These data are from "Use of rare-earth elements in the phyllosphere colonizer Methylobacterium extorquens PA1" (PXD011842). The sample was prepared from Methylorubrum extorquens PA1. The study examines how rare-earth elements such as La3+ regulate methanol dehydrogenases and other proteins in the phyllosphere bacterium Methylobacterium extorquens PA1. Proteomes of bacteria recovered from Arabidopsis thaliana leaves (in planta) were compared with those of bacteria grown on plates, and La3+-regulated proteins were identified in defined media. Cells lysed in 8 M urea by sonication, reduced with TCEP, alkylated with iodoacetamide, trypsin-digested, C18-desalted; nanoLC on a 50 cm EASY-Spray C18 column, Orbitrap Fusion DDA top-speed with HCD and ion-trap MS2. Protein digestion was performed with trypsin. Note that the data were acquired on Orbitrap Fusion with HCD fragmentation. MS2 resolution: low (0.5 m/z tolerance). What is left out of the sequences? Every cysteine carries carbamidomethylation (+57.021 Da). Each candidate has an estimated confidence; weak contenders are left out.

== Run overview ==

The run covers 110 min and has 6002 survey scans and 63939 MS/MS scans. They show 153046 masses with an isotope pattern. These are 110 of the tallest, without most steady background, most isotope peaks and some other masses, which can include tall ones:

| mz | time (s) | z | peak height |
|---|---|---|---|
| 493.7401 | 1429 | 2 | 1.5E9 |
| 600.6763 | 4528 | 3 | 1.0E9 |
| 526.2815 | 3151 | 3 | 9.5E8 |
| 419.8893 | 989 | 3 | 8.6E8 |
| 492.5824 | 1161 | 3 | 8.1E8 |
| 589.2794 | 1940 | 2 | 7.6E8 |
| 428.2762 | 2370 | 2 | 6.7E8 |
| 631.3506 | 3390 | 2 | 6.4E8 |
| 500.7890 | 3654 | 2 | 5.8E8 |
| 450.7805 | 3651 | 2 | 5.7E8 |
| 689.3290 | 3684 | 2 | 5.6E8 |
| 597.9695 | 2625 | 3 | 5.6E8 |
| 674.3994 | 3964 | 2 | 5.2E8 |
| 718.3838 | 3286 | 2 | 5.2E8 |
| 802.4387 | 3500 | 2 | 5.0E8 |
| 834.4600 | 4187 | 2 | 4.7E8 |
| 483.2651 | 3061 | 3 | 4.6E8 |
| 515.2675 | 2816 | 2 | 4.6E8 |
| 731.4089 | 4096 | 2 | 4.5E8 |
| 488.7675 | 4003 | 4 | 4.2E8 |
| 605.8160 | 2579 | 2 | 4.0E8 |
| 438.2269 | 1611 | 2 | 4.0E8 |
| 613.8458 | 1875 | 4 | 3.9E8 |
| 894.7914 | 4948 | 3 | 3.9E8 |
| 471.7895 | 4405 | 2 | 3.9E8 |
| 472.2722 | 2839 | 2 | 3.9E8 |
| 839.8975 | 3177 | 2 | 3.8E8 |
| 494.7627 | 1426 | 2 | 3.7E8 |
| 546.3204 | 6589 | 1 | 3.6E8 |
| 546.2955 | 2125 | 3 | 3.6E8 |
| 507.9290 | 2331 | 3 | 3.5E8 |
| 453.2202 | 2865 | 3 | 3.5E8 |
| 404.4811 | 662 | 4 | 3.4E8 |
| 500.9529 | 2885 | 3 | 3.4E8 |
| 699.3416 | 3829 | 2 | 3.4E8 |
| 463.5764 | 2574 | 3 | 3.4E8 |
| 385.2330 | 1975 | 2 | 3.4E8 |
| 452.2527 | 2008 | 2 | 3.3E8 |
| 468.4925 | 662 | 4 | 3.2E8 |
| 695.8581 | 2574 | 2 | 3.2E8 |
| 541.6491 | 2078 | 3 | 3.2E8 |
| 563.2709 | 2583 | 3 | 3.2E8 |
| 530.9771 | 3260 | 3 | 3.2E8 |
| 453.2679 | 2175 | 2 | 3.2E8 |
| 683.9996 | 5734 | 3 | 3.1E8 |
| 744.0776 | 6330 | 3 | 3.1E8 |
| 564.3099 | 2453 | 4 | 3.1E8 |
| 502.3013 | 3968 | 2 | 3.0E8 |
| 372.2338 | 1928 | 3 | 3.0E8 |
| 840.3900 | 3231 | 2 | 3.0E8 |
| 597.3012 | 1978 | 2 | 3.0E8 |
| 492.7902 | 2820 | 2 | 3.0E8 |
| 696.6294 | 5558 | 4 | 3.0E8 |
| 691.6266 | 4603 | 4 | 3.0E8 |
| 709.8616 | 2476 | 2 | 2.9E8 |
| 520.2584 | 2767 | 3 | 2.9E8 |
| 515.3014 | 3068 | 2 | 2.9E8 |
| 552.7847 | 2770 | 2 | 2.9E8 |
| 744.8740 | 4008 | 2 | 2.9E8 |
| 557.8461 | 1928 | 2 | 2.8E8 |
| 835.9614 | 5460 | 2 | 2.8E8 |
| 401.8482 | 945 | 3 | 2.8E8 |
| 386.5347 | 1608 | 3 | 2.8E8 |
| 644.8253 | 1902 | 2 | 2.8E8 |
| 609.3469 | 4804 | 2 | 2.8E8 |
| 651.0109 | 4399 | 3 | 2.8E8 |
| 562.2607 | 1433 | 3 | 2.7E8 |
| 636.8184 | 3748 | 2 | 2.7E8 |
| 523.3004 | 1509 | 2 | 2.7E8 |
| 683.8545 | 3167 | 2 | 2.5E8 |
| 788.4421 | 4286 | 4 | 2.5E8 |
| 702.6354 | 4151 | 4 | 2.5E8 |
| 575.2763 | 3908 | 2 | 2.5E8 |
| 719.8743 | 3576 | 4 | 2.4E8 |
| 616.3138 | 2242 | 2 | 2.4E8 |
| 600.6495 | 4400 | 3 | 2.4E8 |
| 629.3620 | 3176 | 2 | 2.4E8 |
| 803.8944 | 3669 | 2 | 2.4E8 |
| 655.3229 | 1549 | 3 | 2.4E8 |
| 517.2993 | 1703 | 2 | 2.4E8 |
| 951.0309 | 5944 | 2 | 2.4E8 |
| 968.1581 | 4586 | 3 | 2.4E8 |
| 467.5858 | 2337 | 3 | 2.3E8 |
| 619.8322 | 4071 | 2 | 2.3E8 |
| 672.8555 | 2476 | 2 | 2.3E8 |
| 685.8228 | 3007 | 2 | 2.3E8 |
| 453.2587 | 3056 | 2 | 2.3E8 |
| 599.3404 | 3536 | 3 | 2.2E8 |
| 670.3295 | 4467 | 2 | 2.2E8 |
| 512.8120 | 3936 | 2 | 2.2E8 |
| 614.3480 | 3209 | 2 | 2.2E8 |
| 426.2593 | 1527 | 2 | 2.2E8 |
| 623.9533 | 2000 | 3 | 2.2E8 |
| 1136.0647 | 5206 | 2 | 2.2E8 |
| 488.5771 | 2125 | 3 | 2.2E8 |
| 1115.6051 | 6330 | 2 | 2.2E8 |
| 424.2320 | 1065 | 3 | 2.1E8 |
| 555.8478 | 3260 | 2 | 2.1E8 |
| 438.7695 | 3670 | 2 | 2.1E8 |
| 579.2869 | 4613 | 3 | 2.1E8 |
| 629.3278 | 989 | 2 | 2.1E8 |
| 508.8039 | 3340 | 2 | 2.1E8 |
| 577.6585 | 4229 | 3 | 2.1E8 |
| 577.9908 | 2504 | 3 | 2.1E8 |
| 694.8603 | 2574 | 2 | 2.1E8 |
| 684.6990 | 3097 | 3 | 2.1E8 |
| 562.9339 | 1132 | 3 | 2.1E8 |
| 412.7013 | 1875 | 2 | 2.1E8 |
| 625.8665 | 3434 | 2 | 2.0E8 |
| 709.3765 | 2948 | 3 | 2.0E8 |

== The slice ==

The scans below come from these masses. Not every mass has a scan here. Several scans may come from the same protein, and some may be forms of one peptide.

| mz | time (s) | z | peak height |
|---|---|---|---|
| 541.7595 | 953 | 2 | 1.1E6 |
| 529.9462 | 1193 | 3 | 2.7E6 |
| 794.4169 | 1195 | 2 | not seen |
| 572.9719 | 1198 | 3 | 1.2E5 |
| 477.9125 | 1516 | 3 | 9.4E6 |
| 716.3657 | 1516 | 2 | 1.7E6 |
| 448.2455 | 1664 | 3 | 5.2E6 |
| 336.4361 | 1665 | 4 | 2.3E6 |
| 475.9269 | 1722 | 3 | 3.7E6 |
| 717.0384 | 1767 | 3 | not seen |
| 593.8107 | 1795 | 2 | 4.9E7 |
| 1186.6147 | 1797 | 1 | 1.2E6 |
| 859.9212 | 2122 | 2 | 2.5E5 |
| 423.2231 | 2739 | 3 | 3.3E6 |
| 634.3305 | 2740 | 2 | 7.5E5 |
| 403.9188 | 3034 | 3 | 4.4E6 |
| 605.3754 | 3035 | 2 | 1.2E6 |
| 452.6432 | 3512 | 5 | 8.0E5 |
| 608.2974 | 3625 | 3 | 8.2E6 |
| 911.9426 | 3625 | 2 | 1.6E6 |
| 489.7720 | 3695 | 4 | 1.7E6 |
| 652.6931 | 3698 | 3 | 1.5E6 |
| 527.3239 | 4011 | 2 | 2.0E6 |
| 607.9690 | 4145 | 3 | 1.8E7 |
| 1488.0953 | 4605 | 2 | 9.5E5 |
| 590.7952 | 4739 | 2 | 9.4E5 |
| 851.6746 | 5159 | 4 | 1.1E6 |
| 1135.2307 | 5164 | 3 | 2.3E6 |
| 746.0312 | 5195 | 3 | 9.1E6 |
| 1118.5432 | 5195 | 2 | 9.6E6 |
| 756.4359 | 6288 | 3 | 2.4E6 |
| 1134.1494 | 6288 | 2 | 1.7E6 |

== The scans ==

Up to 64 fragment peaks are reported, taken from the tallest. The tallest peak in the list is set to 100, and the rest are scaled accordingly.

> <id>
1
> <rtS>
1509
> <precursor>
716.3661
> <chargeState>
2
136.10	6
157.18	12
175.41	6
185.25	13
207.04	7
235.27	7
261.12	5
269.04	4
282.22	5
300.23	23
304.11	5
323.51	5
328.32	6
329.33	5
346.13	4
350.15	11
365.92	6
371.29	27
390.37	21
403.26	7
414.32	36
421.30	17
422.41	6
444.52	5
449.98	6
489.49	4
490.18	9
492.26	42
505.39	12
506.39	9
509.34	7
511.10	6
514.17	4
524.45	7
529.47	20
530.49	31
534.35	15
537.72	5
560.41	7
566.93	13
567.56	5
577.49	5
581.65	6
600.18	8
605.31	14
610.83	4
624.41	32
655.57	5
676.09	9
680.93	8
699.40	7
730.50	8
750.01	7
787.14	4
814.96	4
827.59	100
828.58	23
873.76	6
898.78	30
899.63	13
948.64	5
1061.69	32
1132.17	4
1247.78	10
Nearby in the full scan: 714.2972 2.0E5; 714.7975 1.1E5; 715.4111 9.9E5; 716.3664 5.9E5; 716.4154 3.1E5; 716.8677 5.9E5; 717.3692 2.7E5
Annotated peaks: 390.37 = y3 | 505.39 = y4 | 730.50 = y6 | 365.92 = y6^2 | 827.59 = y7 | 414.32 = y7^2 | 898.78 = y8 | 449.98 = y8^2 | 1061.69 = y9 | 566.93 = y10^2 | 1247.78 = y11 | 624.41 = y11^2 | 680.93 = y12^2 | 185.25 = b2 | 300.23 = b3 | 371.29 = b4 | 534.35 = b5 | 605.31 = b6 | 282.22 = b3-18 | 577.49 = a6 | 157.18 = a2 or y1-18 | 136.10 = immonium Y | 828.58 = y7+i | 899.63 = y8+i
Top hit: AIDAYAPPKDSQR (secure, 99%)

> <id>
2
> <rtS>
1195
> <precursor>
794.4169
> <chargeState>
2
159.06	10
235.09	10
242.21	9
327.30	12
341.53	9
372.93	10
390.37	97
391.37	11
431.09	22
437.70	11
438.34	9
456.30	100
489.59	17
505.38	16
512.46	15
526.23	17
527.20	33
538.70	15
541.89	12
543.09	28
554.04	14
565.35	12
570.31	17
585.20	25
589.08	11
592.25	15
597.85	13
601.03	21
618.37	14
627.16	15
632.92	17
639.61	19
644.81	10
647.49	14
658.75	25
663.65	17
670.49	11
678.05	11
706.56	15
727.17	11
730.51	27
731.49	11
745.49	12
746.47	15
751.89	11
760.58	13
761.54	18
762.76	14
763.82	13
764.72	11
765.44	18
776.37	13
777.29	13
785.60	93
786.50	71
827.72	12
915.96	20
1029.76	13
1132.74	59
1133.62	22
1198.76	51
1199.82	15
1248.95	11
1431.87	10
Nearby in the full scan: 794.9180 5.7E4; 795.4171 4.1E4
Relative to scan 1, this peptide measures about 156.10 Da heavier. Recurring here: that scan's y3, y4 and y6. Shifted by that mass: that scan's b3 to 456.30 (b4 here), b6 to 761.54 (b7 here).
Annotated peaks: 390.37 = y3 | 505.38 = y4 | 730.51 = y6 | 1132.74 = y10 | 1431.87 = y13 | 456.30 = b4 | 761.54 = b7 | 1198.76 = b11 | 438.34 = b4-18 | 785.60 = p-18^2 | 391.37 = y3+i | 731.49 = y6+i | 1133.62 = y10+i | 1199.82 = b11+i
Top hit: RAIDAYAPPKDSQR (secure, 99%)

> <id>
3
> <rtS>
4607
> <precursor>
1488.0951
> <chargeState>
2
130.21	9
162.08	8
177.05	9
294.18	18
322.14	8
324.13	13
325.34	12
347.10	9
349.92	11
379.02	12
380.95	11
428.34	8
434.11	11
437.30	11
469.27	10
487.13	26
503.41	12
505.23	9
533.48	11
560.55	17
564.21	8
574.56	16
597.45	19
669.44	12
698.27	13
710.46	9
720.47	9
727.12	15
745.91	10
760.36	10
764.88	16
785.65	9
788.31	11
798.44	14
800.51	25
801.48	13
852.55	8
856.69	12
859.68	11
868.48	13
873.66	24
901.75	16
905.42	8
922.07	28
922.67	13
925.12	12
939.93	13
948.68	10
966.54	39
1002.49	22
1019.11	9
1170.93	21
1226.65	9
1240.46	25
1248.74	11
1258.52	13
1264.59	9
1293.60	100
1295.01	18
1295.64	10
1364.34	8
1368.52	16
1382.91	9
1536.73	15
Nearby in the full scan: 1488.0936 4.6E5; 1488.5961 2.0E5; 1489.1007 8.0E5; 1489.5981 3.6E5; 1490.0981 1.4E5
Annotated peaks: 294.18 = y2 | 798.44 = y6 | 966.54 = y8 | 1293.60 = y11 | 324.13 = b2 | 597.45 = b5 | 760.36 = b6 | 873.66 = b7 | 130.21 = y1-17 | 437.30 = y3-17 | 564.21 = y4-18 | 852.55 = y7-17
Top hit: YCTGDYLSYCGNLDPDDPATDQCFK (probable, 90%)

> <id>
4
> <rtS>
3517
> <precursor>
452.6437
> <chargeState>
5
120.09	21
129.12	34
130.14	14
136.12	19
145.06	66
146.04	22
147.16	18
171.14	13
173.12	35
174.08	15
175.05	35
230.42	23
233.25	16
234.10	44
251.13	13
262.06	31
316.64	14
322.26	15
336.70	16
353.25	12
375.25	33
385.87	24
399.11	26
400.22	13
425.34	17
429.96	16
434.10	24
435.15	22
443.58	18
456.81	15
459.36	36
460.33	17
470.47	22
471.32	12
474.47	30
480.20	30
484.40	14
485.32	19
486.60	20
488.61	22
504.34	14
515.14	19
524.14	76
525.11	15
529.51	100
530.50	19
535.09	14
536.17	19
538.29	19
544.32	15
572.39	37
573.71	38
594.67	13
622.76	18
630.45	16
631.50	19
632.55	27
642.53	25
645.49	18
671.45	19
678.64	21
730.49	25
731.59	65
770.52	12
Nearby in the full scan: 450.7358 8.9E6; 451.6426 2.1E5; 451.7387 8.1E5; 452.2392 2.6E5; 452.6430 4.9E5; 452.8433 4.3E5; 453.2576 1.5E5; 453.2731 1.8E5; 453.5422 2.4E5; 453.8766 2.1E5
Annotated peaks: 175.05 = y1 | 375.25 = y7^2 | 459.36 = b4 | 120.09 = immonium F
Top hit: EEISSPDVVGATVLLGFELGAR (uncertain, 45%) or anything else (uncertain, 55%)

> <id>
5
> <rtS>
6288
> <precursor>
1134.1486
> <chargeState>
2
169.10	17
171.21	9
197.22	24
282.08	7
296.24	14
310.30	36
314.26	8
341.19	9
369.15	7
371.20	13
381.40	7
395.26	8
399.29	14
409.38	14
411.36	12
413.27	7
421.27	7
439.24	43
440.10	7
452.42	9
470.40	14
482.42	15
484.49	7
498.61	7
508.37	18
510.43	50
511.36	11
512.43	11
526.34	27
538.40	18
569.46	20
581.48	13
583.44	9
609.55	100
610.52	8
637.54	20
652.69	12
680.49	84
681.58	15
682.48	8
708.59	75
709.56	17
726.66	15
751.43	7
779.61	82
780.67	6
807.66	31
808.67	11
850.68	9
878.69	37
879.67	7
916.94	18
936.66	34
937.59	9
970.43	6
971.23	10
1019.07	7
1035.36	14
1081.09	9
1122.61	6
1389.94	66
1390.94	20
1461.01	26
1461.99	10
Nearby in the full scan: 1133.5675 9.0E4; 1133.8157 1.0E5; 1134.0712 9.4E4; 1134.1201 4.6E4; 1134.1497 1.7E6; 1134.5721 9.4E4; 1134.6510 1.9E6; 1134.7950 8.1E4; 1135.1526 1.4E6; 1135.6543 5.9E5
Annotated peaks: 310.30 = y2 | 411.36 = y3 | 526.34 = y4 | 726.66 = y6 | 936.66 = y8 | 1122.61 = y10 | 1389.94 = y13 | 1461.01 = y14 | 1035.36 = y20^2 | 296.24 = b3 | 637.54 = b6 | 708.59 = b7 | 807.66 = b8 | 878.69 = b9 | 171.21 = a2 | 680.49 = a7 | 779.61 = a8 | 850.68 = a9 | 508.37 = y4-18 or b5 | 609.55 = a6 or y11-18^2 | 709.56 = b7+i | 808.67 = b8+i | 879.67 = b9+i | 937.59 = y8+i | 1390.94 = y13+i | 1461.99 = y14+i
Top hit: VVPVIEAVAPGLSVPISIDTYK (secure, 99%)

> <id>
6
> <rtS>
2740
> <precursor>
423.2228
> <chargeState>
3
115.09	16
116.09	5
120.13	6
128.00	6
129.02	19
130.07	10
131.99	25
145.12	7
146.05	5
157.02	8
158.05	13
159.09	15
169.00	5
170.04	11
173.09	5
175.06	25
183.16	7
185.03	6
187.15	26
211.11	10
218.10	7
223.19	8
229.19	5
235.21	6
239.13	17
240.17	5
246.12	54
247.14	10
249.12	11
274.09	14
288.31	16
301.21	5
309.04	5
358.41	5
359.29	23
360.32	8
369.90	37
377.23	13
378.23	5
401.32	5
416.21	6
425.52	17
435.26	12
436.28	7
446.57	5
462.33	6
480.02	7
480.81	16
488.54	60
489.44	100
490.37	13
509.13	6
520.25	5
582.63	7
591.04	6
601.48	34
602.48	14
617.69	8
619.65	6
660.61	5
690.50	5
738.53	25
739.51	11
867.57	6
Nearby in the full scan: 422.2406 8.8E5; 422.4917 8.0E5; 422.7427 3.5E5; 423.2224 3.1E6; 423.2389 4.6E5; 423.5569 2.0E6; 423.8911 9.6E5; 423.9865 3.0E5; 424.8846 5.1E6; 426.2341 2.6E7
Annotated peaks: 175.06 = y1 | 288.31 = y2 | 359.29 = y3 | 488.54 = y4 | 601.48 = y5 | 301.21 = y5^2 | 738.53 = y6 | 369.90 = y6^2 | 591.04 = y9^2 | 274.09 = b2 | 246.12 = a2 | 159.09 = immonium W | 360.32 = y3+i | 602.48 = y5+i | 739.51 = y6+i
Top hit: SWQQHLEALR (secure, 98%)

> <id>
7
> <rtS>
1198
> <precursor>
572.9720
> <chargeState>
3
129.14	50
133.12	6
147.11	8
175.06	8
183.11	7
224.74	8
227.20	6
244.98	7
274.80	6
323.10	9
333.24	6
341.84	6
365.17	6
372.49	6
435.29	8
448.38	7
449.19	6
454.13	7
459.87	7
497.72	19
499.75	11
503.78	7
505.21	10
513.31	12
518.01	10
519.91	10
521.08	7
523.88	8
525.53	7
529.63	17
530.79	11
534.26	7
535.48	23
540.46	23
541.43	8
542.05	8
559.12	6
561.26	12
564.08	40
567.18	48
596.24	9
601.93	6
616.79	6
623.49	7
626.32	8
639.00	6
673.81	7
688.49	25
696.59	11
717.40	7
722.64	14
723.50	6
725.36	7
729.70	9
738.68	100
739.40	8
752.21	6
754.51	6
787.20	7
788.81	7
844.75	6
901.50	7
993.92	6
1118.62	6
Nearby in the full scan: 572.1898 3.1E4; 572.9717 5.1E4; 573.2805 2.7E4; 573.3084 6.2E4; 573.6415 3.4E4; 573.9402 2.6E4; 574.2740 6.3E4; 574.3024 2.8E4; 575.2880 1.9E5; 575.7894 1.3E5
Annotated peaks: no ion series assigned
Top hit: not identified

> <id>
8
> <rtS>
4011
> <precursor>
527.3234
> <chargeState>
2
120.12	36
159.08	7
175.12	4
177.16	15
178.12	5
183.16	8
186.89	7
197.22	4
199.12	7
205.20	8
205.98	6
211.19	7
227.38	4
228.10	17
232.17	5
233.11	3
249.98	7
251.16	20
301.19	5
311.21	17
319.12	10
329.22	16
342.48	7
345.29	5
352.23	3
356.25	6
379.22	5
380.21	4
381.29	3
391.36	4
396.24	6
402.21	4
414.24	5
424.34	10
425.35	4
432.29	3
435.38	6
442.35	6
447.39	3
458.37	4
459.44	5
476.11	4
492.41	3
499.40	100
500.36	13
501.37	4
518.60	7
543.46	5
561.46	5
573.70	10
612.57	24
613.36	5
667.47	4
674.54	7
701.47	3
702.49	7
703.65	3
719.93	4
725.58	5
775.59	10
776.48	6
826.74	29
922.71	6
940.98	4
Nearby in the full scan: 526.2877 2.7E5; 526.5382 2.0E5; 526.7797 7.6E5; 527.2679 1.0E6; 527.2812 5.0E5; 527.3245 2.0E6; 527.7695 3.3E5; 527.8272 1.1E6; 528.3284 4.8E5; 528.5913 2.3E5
Annotated peaks: 175.12 = y1 | 232.17 = y2 | 345.29 = y3 | 402.21 = y4 | 499.40 = y5 | 612.57 = y6 | 725.58 = y7 | 826.74 = y8 | 228.10 = b2 | 329.22 = b3 | 442.35 = b4 | 922.71 = y9-18 | 211.19 = b2-17 | 311.21 = b3-18 | 424.34 = b4-18 | 301.19 = a3 | 500.36 = y5+i
Top hit: LNTLLPGLGR (secure, 99%)

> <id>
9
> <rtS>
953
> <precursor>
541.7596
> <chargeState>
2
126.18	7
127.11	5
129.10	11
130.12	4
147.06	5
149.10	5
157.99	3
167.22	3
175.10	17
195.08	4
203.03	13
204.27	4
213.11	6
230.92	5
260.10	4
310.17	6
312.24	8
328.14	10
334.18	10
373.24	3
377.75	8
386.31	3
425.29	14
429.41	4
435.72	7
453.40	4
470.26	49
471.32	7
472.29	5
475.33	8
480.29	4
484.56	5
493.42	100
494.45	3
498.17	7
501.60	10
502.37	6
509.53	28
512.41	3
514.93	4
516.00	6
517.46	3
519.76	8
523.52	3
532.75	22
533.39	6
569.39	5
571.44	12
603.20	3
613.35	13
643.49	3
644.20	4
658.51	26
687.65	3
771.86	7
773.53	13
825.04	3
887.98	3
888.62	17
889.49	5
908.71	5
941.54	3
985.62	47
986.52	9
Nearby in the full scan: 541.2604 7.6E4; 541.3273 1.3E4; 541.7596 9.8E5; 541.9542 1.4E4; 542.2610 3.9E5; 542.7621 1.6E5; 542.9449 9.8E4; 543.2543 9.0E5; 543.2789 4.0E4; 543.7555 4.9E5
Annotated peaks: 175.10 = y1 | 373.24 = y3 | 470.26 = y4 | 571.44 = y5 | 658.51 = y6 | 773.53 = y7 | 888.62 = y8 | 985.62 = y9 | 493.42 = y9^2 | 310.17 = b3 | 425.29 = b4 | 512.41 = b5 | 613.35 = b6 | 453.40 = y4-17 | 167.22 = a2 | 532.75 = p-18^2 | 471.32 = y4+i | 889.49 = y8+i | 986.52 = y9+i
Top hit: PPDDSTPPTR (secure, 99%)

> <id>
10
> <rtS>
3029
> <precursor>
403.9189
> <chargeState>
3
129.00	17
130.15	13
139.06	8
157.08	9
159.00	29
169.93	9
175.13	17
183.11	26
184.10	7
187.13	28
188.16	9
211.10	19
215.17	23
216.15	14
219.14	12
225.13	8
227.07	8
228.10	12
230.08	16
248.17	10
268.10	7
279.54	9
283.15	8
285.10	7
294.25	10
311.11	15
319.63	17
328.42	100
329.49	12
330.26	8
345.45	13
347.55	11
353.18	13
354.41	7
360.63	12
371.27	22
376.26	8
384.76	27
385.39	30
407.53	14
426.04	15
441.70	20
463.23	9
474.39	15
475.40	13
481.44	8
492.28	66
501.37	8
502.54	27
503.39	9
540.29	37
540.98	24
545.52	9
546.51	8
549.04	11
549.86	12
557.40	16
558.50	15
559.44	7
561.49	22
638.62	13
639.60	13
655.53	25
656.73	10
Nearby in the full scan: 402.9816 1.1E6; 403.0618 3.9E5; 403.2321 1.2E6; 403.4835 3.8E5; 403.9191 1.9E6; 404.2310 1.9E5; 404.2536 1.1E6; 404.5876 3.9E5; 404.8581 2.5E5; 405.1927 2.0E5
Against scan 8, this peptide measures about 156.10 Da heavier. The peaks in common include scan 8's b2 and y1. Shifted by that mass: scan 8's y3 to 501.37 (y4 here), y5 to 655.53 (y6 here).
Annotated peaks: 175.13 = y1 | 501.37 = y4 | 655.53 = y6 | 328.42 = y6^2 | 384.76 = y7^2 | 441.70 = y8^2 | 492.28 = y9^2 | 549.04 = y10^2 | 228.10 = b2 | 656.73 = y6+i
Top hit: LNTLLPGLGRR (secure, 99%)

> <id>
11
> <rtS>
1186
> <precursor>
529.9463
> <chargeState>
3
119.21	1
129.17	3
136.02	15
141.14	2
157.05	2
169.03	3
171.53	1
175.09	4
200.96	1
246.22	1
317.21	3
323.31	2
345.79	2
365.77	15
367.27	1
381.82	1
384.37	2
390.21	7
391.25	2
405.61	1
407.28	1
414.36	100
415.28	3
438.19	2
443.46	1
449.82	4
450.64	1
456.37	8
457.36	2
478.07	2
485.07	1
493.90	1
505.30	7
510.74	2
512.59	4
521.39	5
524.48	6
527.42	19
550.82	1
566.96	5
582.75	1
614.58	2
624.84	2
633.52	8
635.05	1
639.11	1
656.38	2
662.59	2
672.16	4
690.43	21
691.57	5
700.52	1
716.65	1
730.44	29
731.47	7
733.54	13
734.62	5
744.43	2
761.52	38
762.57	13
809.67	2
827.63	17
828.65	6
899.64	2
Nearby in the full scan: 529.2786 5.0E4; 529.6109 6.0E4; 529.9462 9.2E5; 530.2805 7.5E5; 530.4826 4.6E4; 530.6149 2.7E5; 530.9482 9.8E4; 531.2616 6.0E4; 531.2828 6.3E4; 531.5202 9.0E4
The same neutral mass as scan 2, at another charge and at about the same time. The peaks in common include scan 2's b4, b7, y3, y4 and y6.
Annotated peaks: 175.09 = y1 | 390.21 = y3 | 505.30 = y4 | 633.52 = y5 | 317.21 = y5^2 | 730.44 = y6 | 365.77 = y6^2 | 827.63 = y7 | 414.36 = y7^2 | 449.82 = y8^2 | 566.96 = y10^2 | 456.37 = b4 | 527.42 = b5 | 690.43 = b6 | 761.52 = b7 | 129.17 = a1 | 733.54 = a7 | 136.02 = immonium Y | 391.25 = y3+i | 457.36 = b4+i | 691.57 = b6+i | 731.47 = y6+i | 762.57 = b7+i | 828.65 = y7+i
Top hit: RAIDAYAPPKDSQR (secure, 99%)

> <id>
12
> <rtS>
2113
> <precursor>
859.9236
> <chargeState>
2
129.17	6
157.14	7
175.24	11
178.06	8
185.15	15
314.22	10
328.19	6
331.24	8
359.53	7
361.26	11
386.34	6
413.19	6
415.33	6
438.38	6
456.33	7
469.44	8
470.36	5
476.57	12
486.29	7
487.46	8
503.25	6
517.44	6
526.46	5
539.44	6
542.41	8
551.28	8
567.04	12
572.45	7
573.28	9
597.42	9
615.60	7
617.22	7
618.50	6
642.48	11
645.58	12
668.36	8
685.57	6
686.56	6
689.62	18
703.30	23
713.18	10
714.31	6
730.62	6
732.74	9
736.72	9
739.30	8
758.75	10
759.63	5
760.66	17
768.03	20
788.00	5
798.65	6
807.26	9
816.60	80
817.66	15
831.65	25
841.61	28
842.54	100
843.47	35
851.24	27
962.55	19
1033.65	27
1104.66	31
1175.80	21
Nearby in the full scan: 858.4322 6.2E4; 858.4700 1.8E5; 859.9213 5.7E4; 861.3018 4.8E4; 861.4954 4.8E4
Annotated peaks: 331.24 = y3 | 487.46 = y4 | 689.62 = y6 | 760.66 = y7 | 831.65 = y8 | 962.55 = y9 | 1033.65 = y10 | 517.44 = y10^2 | 1104.66 = y11 | 1175.80 = y12 | 768.03 = y15^2 | 185.15 = b2 | 314.22 = b3 | 415.33 = b4 | 615.60 = b6 | 686.56 = b7 | 129.17 = y1-18 | 469.44 = y4-18 | 526.46 = b5-18 | 597.42 = b6-18 | 668.36 = b7-18 | 157.14 = a2 | 851.24 = p-18^2
Top hit: LAETEAAAMAASDRPSK (secure, 99%)

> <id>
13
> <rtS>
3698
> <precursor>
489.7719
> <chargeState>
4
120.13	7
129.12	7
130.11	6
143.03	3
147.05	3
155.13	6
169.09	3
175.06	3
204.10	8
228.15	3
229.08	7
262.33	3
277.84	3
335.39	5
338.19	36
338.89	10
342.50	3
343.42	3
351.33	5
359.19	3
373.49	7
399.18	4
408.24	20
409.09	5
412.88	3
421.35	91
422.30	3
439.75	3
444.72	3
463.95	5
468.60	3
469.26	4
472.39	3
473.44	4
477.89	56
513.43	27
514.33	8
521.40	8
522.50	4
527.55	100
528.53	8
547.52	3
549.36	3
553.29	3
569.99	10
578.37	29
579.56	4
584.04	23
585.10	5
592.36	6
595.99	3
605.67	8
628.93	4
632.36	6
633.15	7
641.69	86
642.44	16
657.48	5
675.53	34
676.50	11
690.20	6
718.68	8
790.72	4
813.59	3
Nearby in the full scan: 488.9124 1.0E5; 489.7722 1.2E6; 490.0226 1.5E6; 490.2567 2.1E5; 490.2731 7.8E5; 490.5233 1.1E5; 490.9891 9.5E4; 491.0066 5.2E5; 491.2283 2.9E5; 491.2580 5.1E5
Annotated peaks: 147.05 = y1 | 204.10 = y2 | 351.33 = y3 | 408.24 = y4 | 521.40 = y5 | 578.37 = y6 | 675.53 = y7 | 338.19 = y7^2 | 228.15 = b2 | 421.35 = b8^2 | 477.89 = b9^2 | 527.55 = b10^2 | 584.04 = b11^2 | 641.69 = b12^2 | 120.13 = immonium F | 409.09 = y4+i | 522.50 = y5+i | 579.56 = y6+i | 676.50 = y7+i
Top hit: RAGIRDGDIVLDPGIGFGK (secure, 99%)

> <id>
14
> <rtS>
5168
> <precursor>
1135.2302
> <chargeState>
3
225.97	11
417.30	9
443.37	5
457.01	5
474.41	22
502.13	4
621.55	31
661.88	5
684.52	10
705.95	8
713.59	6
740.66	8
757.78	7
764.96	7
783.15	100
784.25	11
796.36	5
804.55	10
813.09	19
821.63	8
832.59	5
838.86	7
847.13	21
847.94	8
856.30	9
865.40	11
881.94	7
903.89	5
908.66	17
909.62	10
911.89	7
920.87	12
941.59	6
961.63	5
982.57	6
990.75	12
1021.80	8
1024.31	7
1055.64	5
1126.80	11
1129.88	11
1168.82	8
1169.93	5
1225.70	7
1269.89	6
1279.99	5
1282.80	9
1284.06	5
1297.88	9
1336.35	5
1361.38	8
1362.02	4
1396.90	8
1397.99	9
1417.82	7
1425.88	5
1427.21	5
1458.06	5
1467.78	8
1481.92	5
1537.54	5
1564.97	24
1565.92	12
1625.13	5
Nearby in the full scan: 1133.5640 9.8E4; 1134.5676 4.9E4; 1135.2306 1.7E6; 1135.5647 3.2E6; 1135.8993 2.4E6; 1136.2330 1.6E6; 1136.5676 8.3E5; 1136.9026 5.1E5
Annotated peaks: 417.30 = y4 | 474.41 = y5 | 621.55 = y6 | 821.63 = y8 | 908.66 = y9 | 1021.80 = y10 | 1225.70 = y12 | 1282.80 = y13 | 1396.90 = y15 | 1467.78 = y16 | 1564.97 = y17 | 783.15 = y17^2 | 847.13 = y18^2 | 443.37 = b4 | 684.52 = b6 | 941.59 = b8 | 1297.88 = b11 | 1425.88 = b12 | 713.59 = b12^2 | 813.09 = b14^2 | 920.87 = b16^2 | 804.55 = y8-17 | 1024.31 = b19-18^2 | 1269.89 = a11 | 1168.82 = y11 or b10 | 909.62 = y9+i | 1565.92 = y17+i
Top hit: SLNQQLEQAREQAQSQPAGGGGFLSSIFGGGQR (secure, 99%)

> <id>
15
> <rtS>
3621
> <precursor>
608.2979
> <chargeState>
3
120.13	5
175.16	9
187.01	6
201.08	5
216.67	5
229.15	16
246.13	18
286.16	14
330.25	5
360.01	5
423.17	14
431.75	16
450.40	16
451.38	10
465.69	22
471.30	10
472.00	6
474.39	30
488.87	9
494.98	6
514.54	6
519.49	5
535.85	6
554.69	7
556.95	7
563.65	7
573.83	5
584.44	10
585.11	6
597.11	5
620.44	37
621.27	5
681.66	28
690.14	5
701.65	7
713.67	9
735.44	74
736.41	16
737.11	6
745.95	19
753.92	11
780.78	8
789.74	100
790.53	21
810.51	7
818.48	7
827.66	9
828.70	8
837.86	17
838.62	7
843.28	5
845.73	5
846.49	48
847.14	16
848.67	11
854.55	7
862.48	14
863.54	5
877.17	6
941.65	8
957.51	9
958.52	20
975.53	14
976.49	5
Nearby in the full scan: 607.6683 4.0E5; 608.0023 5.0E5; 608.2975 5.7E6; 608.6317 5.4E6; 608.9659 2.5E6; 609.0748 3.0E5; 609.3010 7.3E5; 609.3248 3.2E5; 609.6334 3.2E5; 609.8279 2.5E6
Annotated peaks: 175.16 = y1 | 450.40 = y3 | 620.44 = y5 | 735.44 = y6 | 848.67 = y7 | 681.66 = y11^2 | 745.95 = y12^2 | 789.74 = y13^2 | 846.49 = y14^2 | 246.13 = b2 | 862.48 = b7 | 431.75 = b7^2 | 975.53 = b8 | 286.16 = y2-17 | 229.15 = b2-17 | 957.51 = b8-18 | 958.52 = b8-17 | 535.85 = b9-18^2 | 120.13 = immonium F | 621.27 = y5+i | 736.41 = y6+i | 863.54 = b7+i | 976.49 = b8+i
Top hit: MNSEERDIIN(+0.98)GIFQR (secure, 98%)

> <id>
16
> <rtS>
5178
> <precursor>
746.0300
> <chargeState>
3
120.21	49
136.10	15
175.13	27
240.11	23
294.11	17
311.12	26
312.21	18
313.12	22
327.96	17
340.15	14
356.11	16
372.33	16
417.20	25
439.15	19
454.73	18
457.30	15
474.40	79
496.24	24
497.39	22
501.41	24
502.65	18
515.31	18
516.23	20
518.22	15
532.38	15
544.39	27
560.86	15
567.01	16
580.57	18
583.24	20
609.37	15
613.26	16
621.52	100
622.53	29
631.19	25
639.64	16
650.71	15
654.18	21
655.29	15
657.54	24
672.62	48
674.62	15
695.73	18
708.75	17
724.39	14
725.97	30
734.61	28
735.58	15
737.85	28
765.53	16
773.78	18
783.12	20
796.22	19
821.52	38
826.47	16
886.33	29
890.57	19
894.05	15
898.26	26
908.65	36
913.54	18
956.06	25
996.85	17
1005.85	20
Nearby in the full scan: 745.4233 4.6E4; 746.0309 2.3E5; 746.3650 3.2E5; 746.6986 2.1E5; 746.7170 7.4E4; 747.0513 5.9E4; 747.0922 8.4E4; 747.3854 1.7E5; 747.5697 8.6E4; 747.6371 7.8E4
Against scan 14, the neutral mass is about 1167.60 Da lighter. Shared peaks include scan 14's y4, y5, y6, y8, y9 and y17^2.
Annotated peaks: 175.13 = y1 | 417.20 = y4 | 474.40 = y5 | 621.52 = y6 | 821.52 = y8 | 908.65 = y9 | 783.12 = y17^2 | 457.30 = b4 | 544.39 = b5 | 672.62 = b6 | 708.75 = b15^2 | 734.61 = y7 or y16^2 | 890.57 = y19^2 or y9-18 | 120.21 = immonium F | 622.53 = y6+i
Top hit: EQAQSQPAGGGGFLSSIFGGGQR (secure, 99%)

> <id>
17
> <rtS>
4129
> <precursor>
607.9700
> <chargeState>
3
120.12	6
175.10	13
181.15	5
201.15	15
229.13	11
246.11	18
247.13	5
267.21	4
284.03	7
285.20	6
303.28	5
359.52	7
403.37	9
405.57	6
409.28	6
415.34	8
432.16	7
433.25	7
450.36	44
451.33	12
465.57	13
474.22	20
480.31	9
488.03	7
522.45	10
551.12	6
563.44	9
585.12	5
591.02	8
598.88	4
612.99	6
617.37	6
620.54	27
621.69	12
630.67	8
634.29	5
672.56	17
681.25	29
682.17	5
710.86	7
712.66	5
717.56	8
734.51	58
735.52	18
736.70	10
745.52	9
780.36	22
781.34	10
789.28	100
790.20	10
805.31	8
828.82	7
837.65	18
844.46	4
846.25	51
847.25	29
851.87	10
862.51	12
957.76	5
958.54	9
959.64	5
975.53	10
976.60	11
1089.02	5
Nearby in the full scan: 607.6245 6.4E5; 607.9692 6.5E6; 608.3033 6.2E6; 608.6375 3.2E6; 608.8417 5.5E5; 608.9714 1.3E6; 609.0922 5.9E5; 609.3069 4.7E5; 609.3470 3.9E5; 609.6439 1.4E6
Relative to scan 15, this peptide measures about 0.98 Da lighter. The peaks in common include that scan's b8, y1, y3, y5, y11^2, y12^2, y13^2 and y14^2.
Annotated peaks: 175.10 = y1 | 303.28 = y2 | 450.36 = y3 | 563.44 = y4 | 620.54 = y5 | 734.51 = y6 | 681.25 = y11^2 | 745.52 = y12^2 | 789.28 = y13^2 | 846.25 = y14^2 | 246.11 = b2 | 862.51 = b7 | 975.53 = b8 | 630.67 = b11^2 | 433.25 = y3-17 | 717.56 = y6-17 | 229.13 = b2-17 | 844.46 = b7-18 | 120.12 = immonium F | 451.33 = y3+i | 621.69 = y5+i | 735.52 = y6+i
Top hit: MNSEERDIINGIFQR (secure, 99%)

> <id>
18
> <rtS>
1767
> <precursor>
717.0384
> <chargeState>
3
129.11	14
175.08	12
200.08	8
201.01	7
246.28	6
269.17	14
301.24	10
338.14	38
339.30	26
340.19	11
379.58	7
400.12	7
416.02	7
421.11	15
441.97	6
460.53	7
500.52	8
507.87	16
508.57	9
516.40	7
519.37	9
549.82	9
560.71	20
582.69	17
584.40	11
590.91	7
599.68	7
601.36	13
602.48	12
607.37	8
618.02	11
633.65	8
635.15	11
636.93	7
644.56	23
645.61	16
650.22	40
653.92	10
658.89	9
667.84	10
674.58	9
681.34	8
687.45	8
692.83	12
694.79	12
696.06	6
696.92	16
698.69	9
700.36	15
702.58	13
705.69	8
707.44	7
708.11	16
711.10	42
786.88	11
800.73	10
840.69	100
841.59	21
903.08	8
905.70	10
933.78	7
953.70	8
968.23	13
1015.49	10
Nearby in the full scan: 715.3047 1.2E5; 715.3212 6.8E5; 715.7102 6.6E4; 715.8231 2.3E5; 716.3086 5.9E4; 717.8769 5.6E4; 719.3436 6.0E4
Annotated peaks: no ion series assigned
Top hit: unidentified

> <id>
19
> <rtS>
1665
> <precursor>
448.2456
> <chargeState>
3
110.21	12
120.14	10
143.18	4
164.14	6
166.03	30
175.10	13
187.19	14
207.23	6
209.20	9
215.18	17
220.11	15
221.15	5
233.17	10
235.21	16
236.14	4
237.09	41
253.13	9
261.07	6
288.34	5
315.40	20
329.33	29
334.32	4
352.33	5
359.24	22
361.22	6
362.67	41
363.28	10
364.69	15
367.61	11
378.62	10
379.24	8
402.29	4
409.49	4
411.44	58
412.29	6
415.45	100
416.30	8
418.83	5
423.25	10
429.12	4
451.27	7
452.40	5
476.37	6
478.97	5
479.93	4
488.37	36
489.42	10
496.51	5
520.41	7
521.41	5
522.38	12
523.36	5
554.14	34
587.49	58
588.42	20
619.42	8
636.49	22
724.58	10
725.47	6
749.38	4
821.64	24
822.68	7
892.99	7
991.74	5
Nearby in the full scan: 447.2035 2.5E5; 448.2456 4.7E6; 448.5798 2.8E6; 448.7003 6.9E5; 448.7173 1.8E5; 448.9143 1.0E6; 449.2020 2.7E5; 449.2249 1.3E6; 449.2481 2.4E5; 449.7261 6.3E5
Annotated peaks: 175.10 = y1 | 288.34 = y2 | 359.24 = y3 | 488.37 = y4 | 587.49 = y5 | 724.58 = y6 | 362.67 = y6^2 | 821.64 = y7 | 411.44 = y7^2 | 991.74 = y9 | 496.51 = y9^2 | 554.14 = y10^2 | 415.45 = y11^3 | 237.09 = b2 | 352.33 = b3 | 451.27 = b4 | 522.38 = b5 | 619.42 = b6 | 378.62 = b7^2 | 253.13 = b7^3 | 334.32 = b3-18 | 209.20 = a2 | 423.25 = a4 | 110.21 = immonium H | 489.42 = y4+i | 523.36 = b5+i | 588.42 = y5+i | 725.47 = y6+i | 822.68 = y7+i
Top hit: VHDVAPHVEALR (secure, 99%)

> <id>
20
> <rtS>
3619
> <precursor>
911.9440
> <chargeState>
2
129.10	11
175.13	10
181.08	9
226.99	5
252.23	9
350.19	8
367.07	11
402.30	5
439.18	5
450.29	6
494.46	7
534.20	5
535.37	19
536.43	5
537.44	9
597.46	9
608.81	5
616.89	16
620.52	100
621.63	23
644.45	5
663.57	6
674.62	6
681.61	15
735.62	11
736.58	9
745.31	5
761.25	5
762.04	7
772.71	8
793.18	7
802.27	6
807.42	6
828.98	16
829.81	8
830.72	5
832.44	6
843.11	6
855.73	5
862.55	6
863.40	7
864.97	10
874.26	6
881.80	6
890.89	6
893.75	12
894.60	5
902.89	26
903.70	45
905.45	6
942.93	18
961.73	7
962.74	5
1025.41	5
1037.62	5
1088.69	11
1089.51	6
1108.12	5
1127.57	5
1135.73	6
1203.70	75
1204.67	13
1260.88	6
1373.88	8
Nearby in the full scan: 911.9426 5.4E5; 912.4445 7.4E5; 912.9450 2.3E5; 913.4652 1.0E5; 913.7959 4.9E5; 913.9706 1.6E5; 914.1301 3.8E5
The same neutral mass as scan 15, in a different charge state and at about the same time. Shared peaks include scan 15's b7, y1, y3, y5, y6 and y11^2.
Annotated peaks: 175.13 = y1 | 450.29 = y3 | 620.52 = y5 | 735.62 = y6 | 961.73 = y8 | 616.89 = y10^2 | 681.61 = y11^2 | 862.55 = b7 | 1088.69 = b9 | 1203.70 = b10 | 1373.88 = b12 | 902.89 = p-18^2 | 621.63 = y5+i | 962.74 = y8+i | 1089.51 = b9+i | 1204.67 = b10+i
Top hit: MNSEERDIIN(+0.98)GIFQR (probable, 95%)

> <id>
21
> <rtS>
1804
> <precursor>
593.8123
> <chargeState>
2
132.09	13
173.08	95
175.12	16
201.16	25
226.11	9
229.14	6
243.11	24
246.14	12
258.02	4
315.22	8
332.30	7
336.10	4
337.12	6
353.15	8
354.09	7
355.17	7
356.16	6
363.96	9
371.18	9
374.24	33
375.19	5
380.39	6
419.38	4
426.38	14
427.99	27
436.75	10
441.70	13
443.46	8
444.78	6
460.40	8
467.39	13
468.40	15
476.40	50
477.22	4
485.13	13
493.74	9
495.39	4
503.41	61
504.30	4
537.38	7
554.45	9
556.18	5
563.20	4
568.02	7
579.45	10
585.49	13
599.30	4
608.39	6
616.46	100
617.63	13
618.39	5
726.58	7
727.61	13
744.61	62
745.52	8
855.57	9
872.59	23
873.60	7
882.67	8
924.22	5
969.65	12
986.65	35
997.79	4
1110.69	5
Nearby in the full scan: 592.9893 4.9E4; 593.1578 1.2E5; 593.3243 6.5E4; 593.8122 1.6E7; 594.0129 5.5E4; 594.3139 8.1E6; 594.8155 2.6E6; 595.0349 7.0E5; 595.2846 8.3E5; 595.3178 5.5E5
Annotated peaks: 175.12 = y1 | 246.14 = y2 | 374.24 = y3 | 503.41 = y4 | 616.46 = y5 | 744.61 = y6 | 872.59 = y7 | 436.75 = y7^2 | 986.65 = y8 | 493.74 = y8^2 | 201.16 = b2 | 315.22 = b3 | 443.46 = b4 | 229.14 = y2-17 | 599.30 = y5-17 | 726.58 = y6-18 | 363.96 = y6-18^2 | 855.57 = y7-17 | 427.99 = y7-18^2 | 969.65 = y8-17 | 426.38 = b4-17 | 554.45 = b5-17 | 173.08 = a2 | 375.19 = y3+i | 504.30 = y4+i | 617.63 = y5+i | 745.52 = y6+i | 873.60 = y7+i
Top hit: SLNQQLEQAR (secure, 99%)

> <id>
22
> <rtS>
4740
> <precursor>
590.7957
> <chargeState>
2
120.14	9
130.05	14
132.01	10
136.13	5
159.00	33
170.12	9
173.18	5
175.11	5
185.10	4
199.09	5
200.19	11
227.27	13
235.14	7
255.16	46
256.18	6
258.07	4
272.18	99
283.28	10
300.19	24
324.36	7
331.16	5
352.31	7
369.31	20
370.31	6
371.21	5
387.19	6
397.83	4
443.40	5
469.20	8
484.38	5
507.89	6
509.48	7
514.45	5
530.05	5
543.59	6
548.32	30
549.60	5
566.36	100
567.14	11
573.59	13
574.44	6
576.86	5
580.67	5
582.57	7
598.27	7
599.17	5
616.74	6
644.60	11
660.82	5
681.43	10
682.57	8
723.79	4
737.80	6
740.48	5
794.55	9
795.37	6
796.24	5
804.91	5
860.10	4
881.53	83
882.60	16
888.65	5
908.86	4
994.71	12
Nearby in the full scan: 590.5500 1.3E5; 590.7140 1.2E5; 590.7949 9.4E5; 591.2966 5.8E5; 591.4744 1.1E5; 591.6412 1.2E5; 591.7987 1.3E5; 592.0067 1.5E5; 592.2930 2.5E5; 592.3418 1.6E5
Annotated peaks: 175.11 = y1 | 469.20 = y3 | 566.36 = y4 | 681.43 = y5 | 794.55 = y6 | 397.83 = y6^2 | 881.53 = y7 | 994.71 = y8 | 300.19 = b2 | 387.19 = b3 | 548.32 = y4-18 | 369.31 = b3-18 | 272.18 = a2 | 136.13 = immonium Y | 370.31 = b3-18+i | 795.37 = y6+i | 882.60 = y7+i
Top hit: WLSLDPYMR (secure, 99%)

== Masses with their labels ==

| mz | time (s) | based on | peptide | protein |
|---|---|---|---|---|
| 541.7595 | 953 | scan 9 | PPDDSTPPTR | Dihydropteroate synthase (A0A1S1P916) |
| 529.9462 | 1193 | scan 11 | RAIDAYAPPKDSQR | 3',5'-cyclic-nucleotide phosphodiesterase (A0A1P8QVM0) |
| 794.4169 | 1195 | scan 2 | RAIDAYAPPKDSQR | 3',5'-cyclic-nucleotide phosphodiesterase (A0A1P8QVM0) |
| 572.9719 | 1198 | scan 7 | not assigned | - |
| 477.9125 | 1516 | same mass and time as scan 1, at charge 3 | AIDAYAPPKDSQR | 3',5'-cyclic-nucleotide phosphodiesterase (A0A1P8QVM0) |
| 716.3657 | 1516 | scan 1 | AIDAYAPPKDSQR | 3',5'-cyclic-nucleotide phosphodiesterase (A0A1P8QVM0) |
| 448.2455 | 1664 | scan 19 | VHDVAPHVEALR | Dihydropteroate synthase (A0A1S1P916) |
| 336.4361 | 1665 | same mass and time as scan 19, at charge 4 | VHDVAPHVEALR | Dihydropteroate synthase (A0A1S1P916) |
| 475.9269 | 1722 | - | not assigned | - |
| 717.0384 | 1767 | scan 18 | not assigned | - |
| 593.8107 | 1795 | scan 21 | SLNQQLEQAR | DUF2076 domain-containing protein (A0AAX3WA10) |
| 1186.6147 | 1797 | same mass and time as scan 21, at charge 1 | SLNQQLEQAR | DUF2076 domain-containing protein (A0AAX3WA10) |
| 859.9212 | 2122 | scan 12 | LAETEAAAMAASDRPSK | SCP domain-containing protein (A0A2N9AHW7) |
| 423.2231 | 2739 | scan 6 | SWQQHLEALR | Dihydropteroate synthase (A0A1S1P916) |
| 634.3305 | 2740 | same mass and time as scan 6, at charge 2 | SWQQHLEALR | Dihydropteroate synthase (A0A1S1P916) |
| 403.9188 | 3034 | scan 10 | LNTLLPGLGRR | a variant or close relative of Dihydropteroate synthase (A0A1S1P916) |
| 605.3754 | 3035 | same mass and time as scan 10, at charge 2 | LNTLLPGLGRR | a variant or close relative of Dihydropteroate synthase (A0A1S1P916) |
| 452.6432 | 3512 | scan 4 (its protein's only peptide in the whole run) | EEISSPDVVGATVLLGFELGAR (only a guess) | AAA family ATPase (A0AAX3WHZ5), if the peptide is right (rests on one peptide) |
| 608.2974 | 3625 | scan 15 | MNSEERDIIN(+0.98)GIFQR | DUF2076 domain-containing protein (A0AAX3WA10) |
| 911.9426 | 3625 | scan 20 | MNSEERDIIN(+0.98)GIFQR | DUF2076 domain-containing protein (A0AAX3WA10) |
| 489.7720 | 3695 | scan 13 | RAGIRDGDIVLDPGIGFGK | Dihydropteroate synthase (A0A1S1P916) |
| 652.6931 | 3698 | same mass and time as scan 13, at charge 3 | RAGIRDGDIVLDPGIGFGK | Dihydropteroate synthase (A0A1S1P916) |
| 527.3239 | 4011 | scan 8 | LNTLLPGLGR | a variant or close relative of Dihydropteroate synthase (A0A1S1P916) |
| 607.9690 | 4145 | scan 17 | MNSEERDIINGIFQR | DUF2076 domain-containing protein (A0AAX3WA10) |
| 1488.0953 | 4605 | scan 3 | YCTGDYLSYCGNLDPDDPATDQCFK | 3',5'-cyclic-nucleotide phosphodiesterase (A0A1P8QVM0) |
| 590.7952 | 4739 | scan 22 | WLSLDPYMR | NADP-dependent oxidoreductase (A0AAX3WN35) |
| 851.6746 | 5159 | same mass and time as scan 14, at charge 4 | SLNQQLEQAREQAQSQPAGGGGFLSSIFGGGQR | DUF2076 domain-containing protein (A0AAX3WA10) |
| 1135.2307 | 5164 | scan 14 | SLNQQLEQAREQAQSQPAGGGGFLSSIFGGGQR | DUF2076 domain-containing protein (A0AAX3WA10) |
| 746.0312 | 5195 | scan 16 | EQAQSQPAGGGGFLSSIFGGGQR | DUF2076 domain-containing protein (A0AAX3WA10) |
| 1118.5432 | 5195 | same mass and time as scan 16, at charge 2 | EQAQSQPAGGGGFLSSIFGGGQR | DUF2076 domain-containing protein (A0AAX3WA10) |
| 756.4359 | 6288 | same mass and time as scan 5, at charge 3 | VVPVIEAVAPGLSVPISIDTYK | Dihydropteroate synthase (A0A1S1P916) |
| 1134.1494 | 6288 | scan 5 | VVPVIEAVAPGLSVPISIDTYK | Dihydropteroate synthase (A0A1S1P916) |

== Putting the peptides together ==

- Scans 1, 2, 3 and 11: 3 peptides of 3',5'-cyclic-nucleotide phosphodiesterase (KEC54_10155, A0A1P8QVM0, Methylorubrum extorquens). These scans cover residues 38-62 and 74-87 of its 92 residues.
- Scans 5, 6, 8, 9, 10, 13 and 19: 7 peptides of Dihydropteroate synthase (BK022_03730, A0A1S1P916, Methylorubrum extorquens) or of its close relatives.
- Scans 14, 15, 16, 17, 20 and 21: 4 peptides of DUF2076 domain-containing protein (KEC54_16100, A0AAX3WA10, Methylorubrum extorquens). These scans cover residues 1-15 and 59-91 of its 243 residues.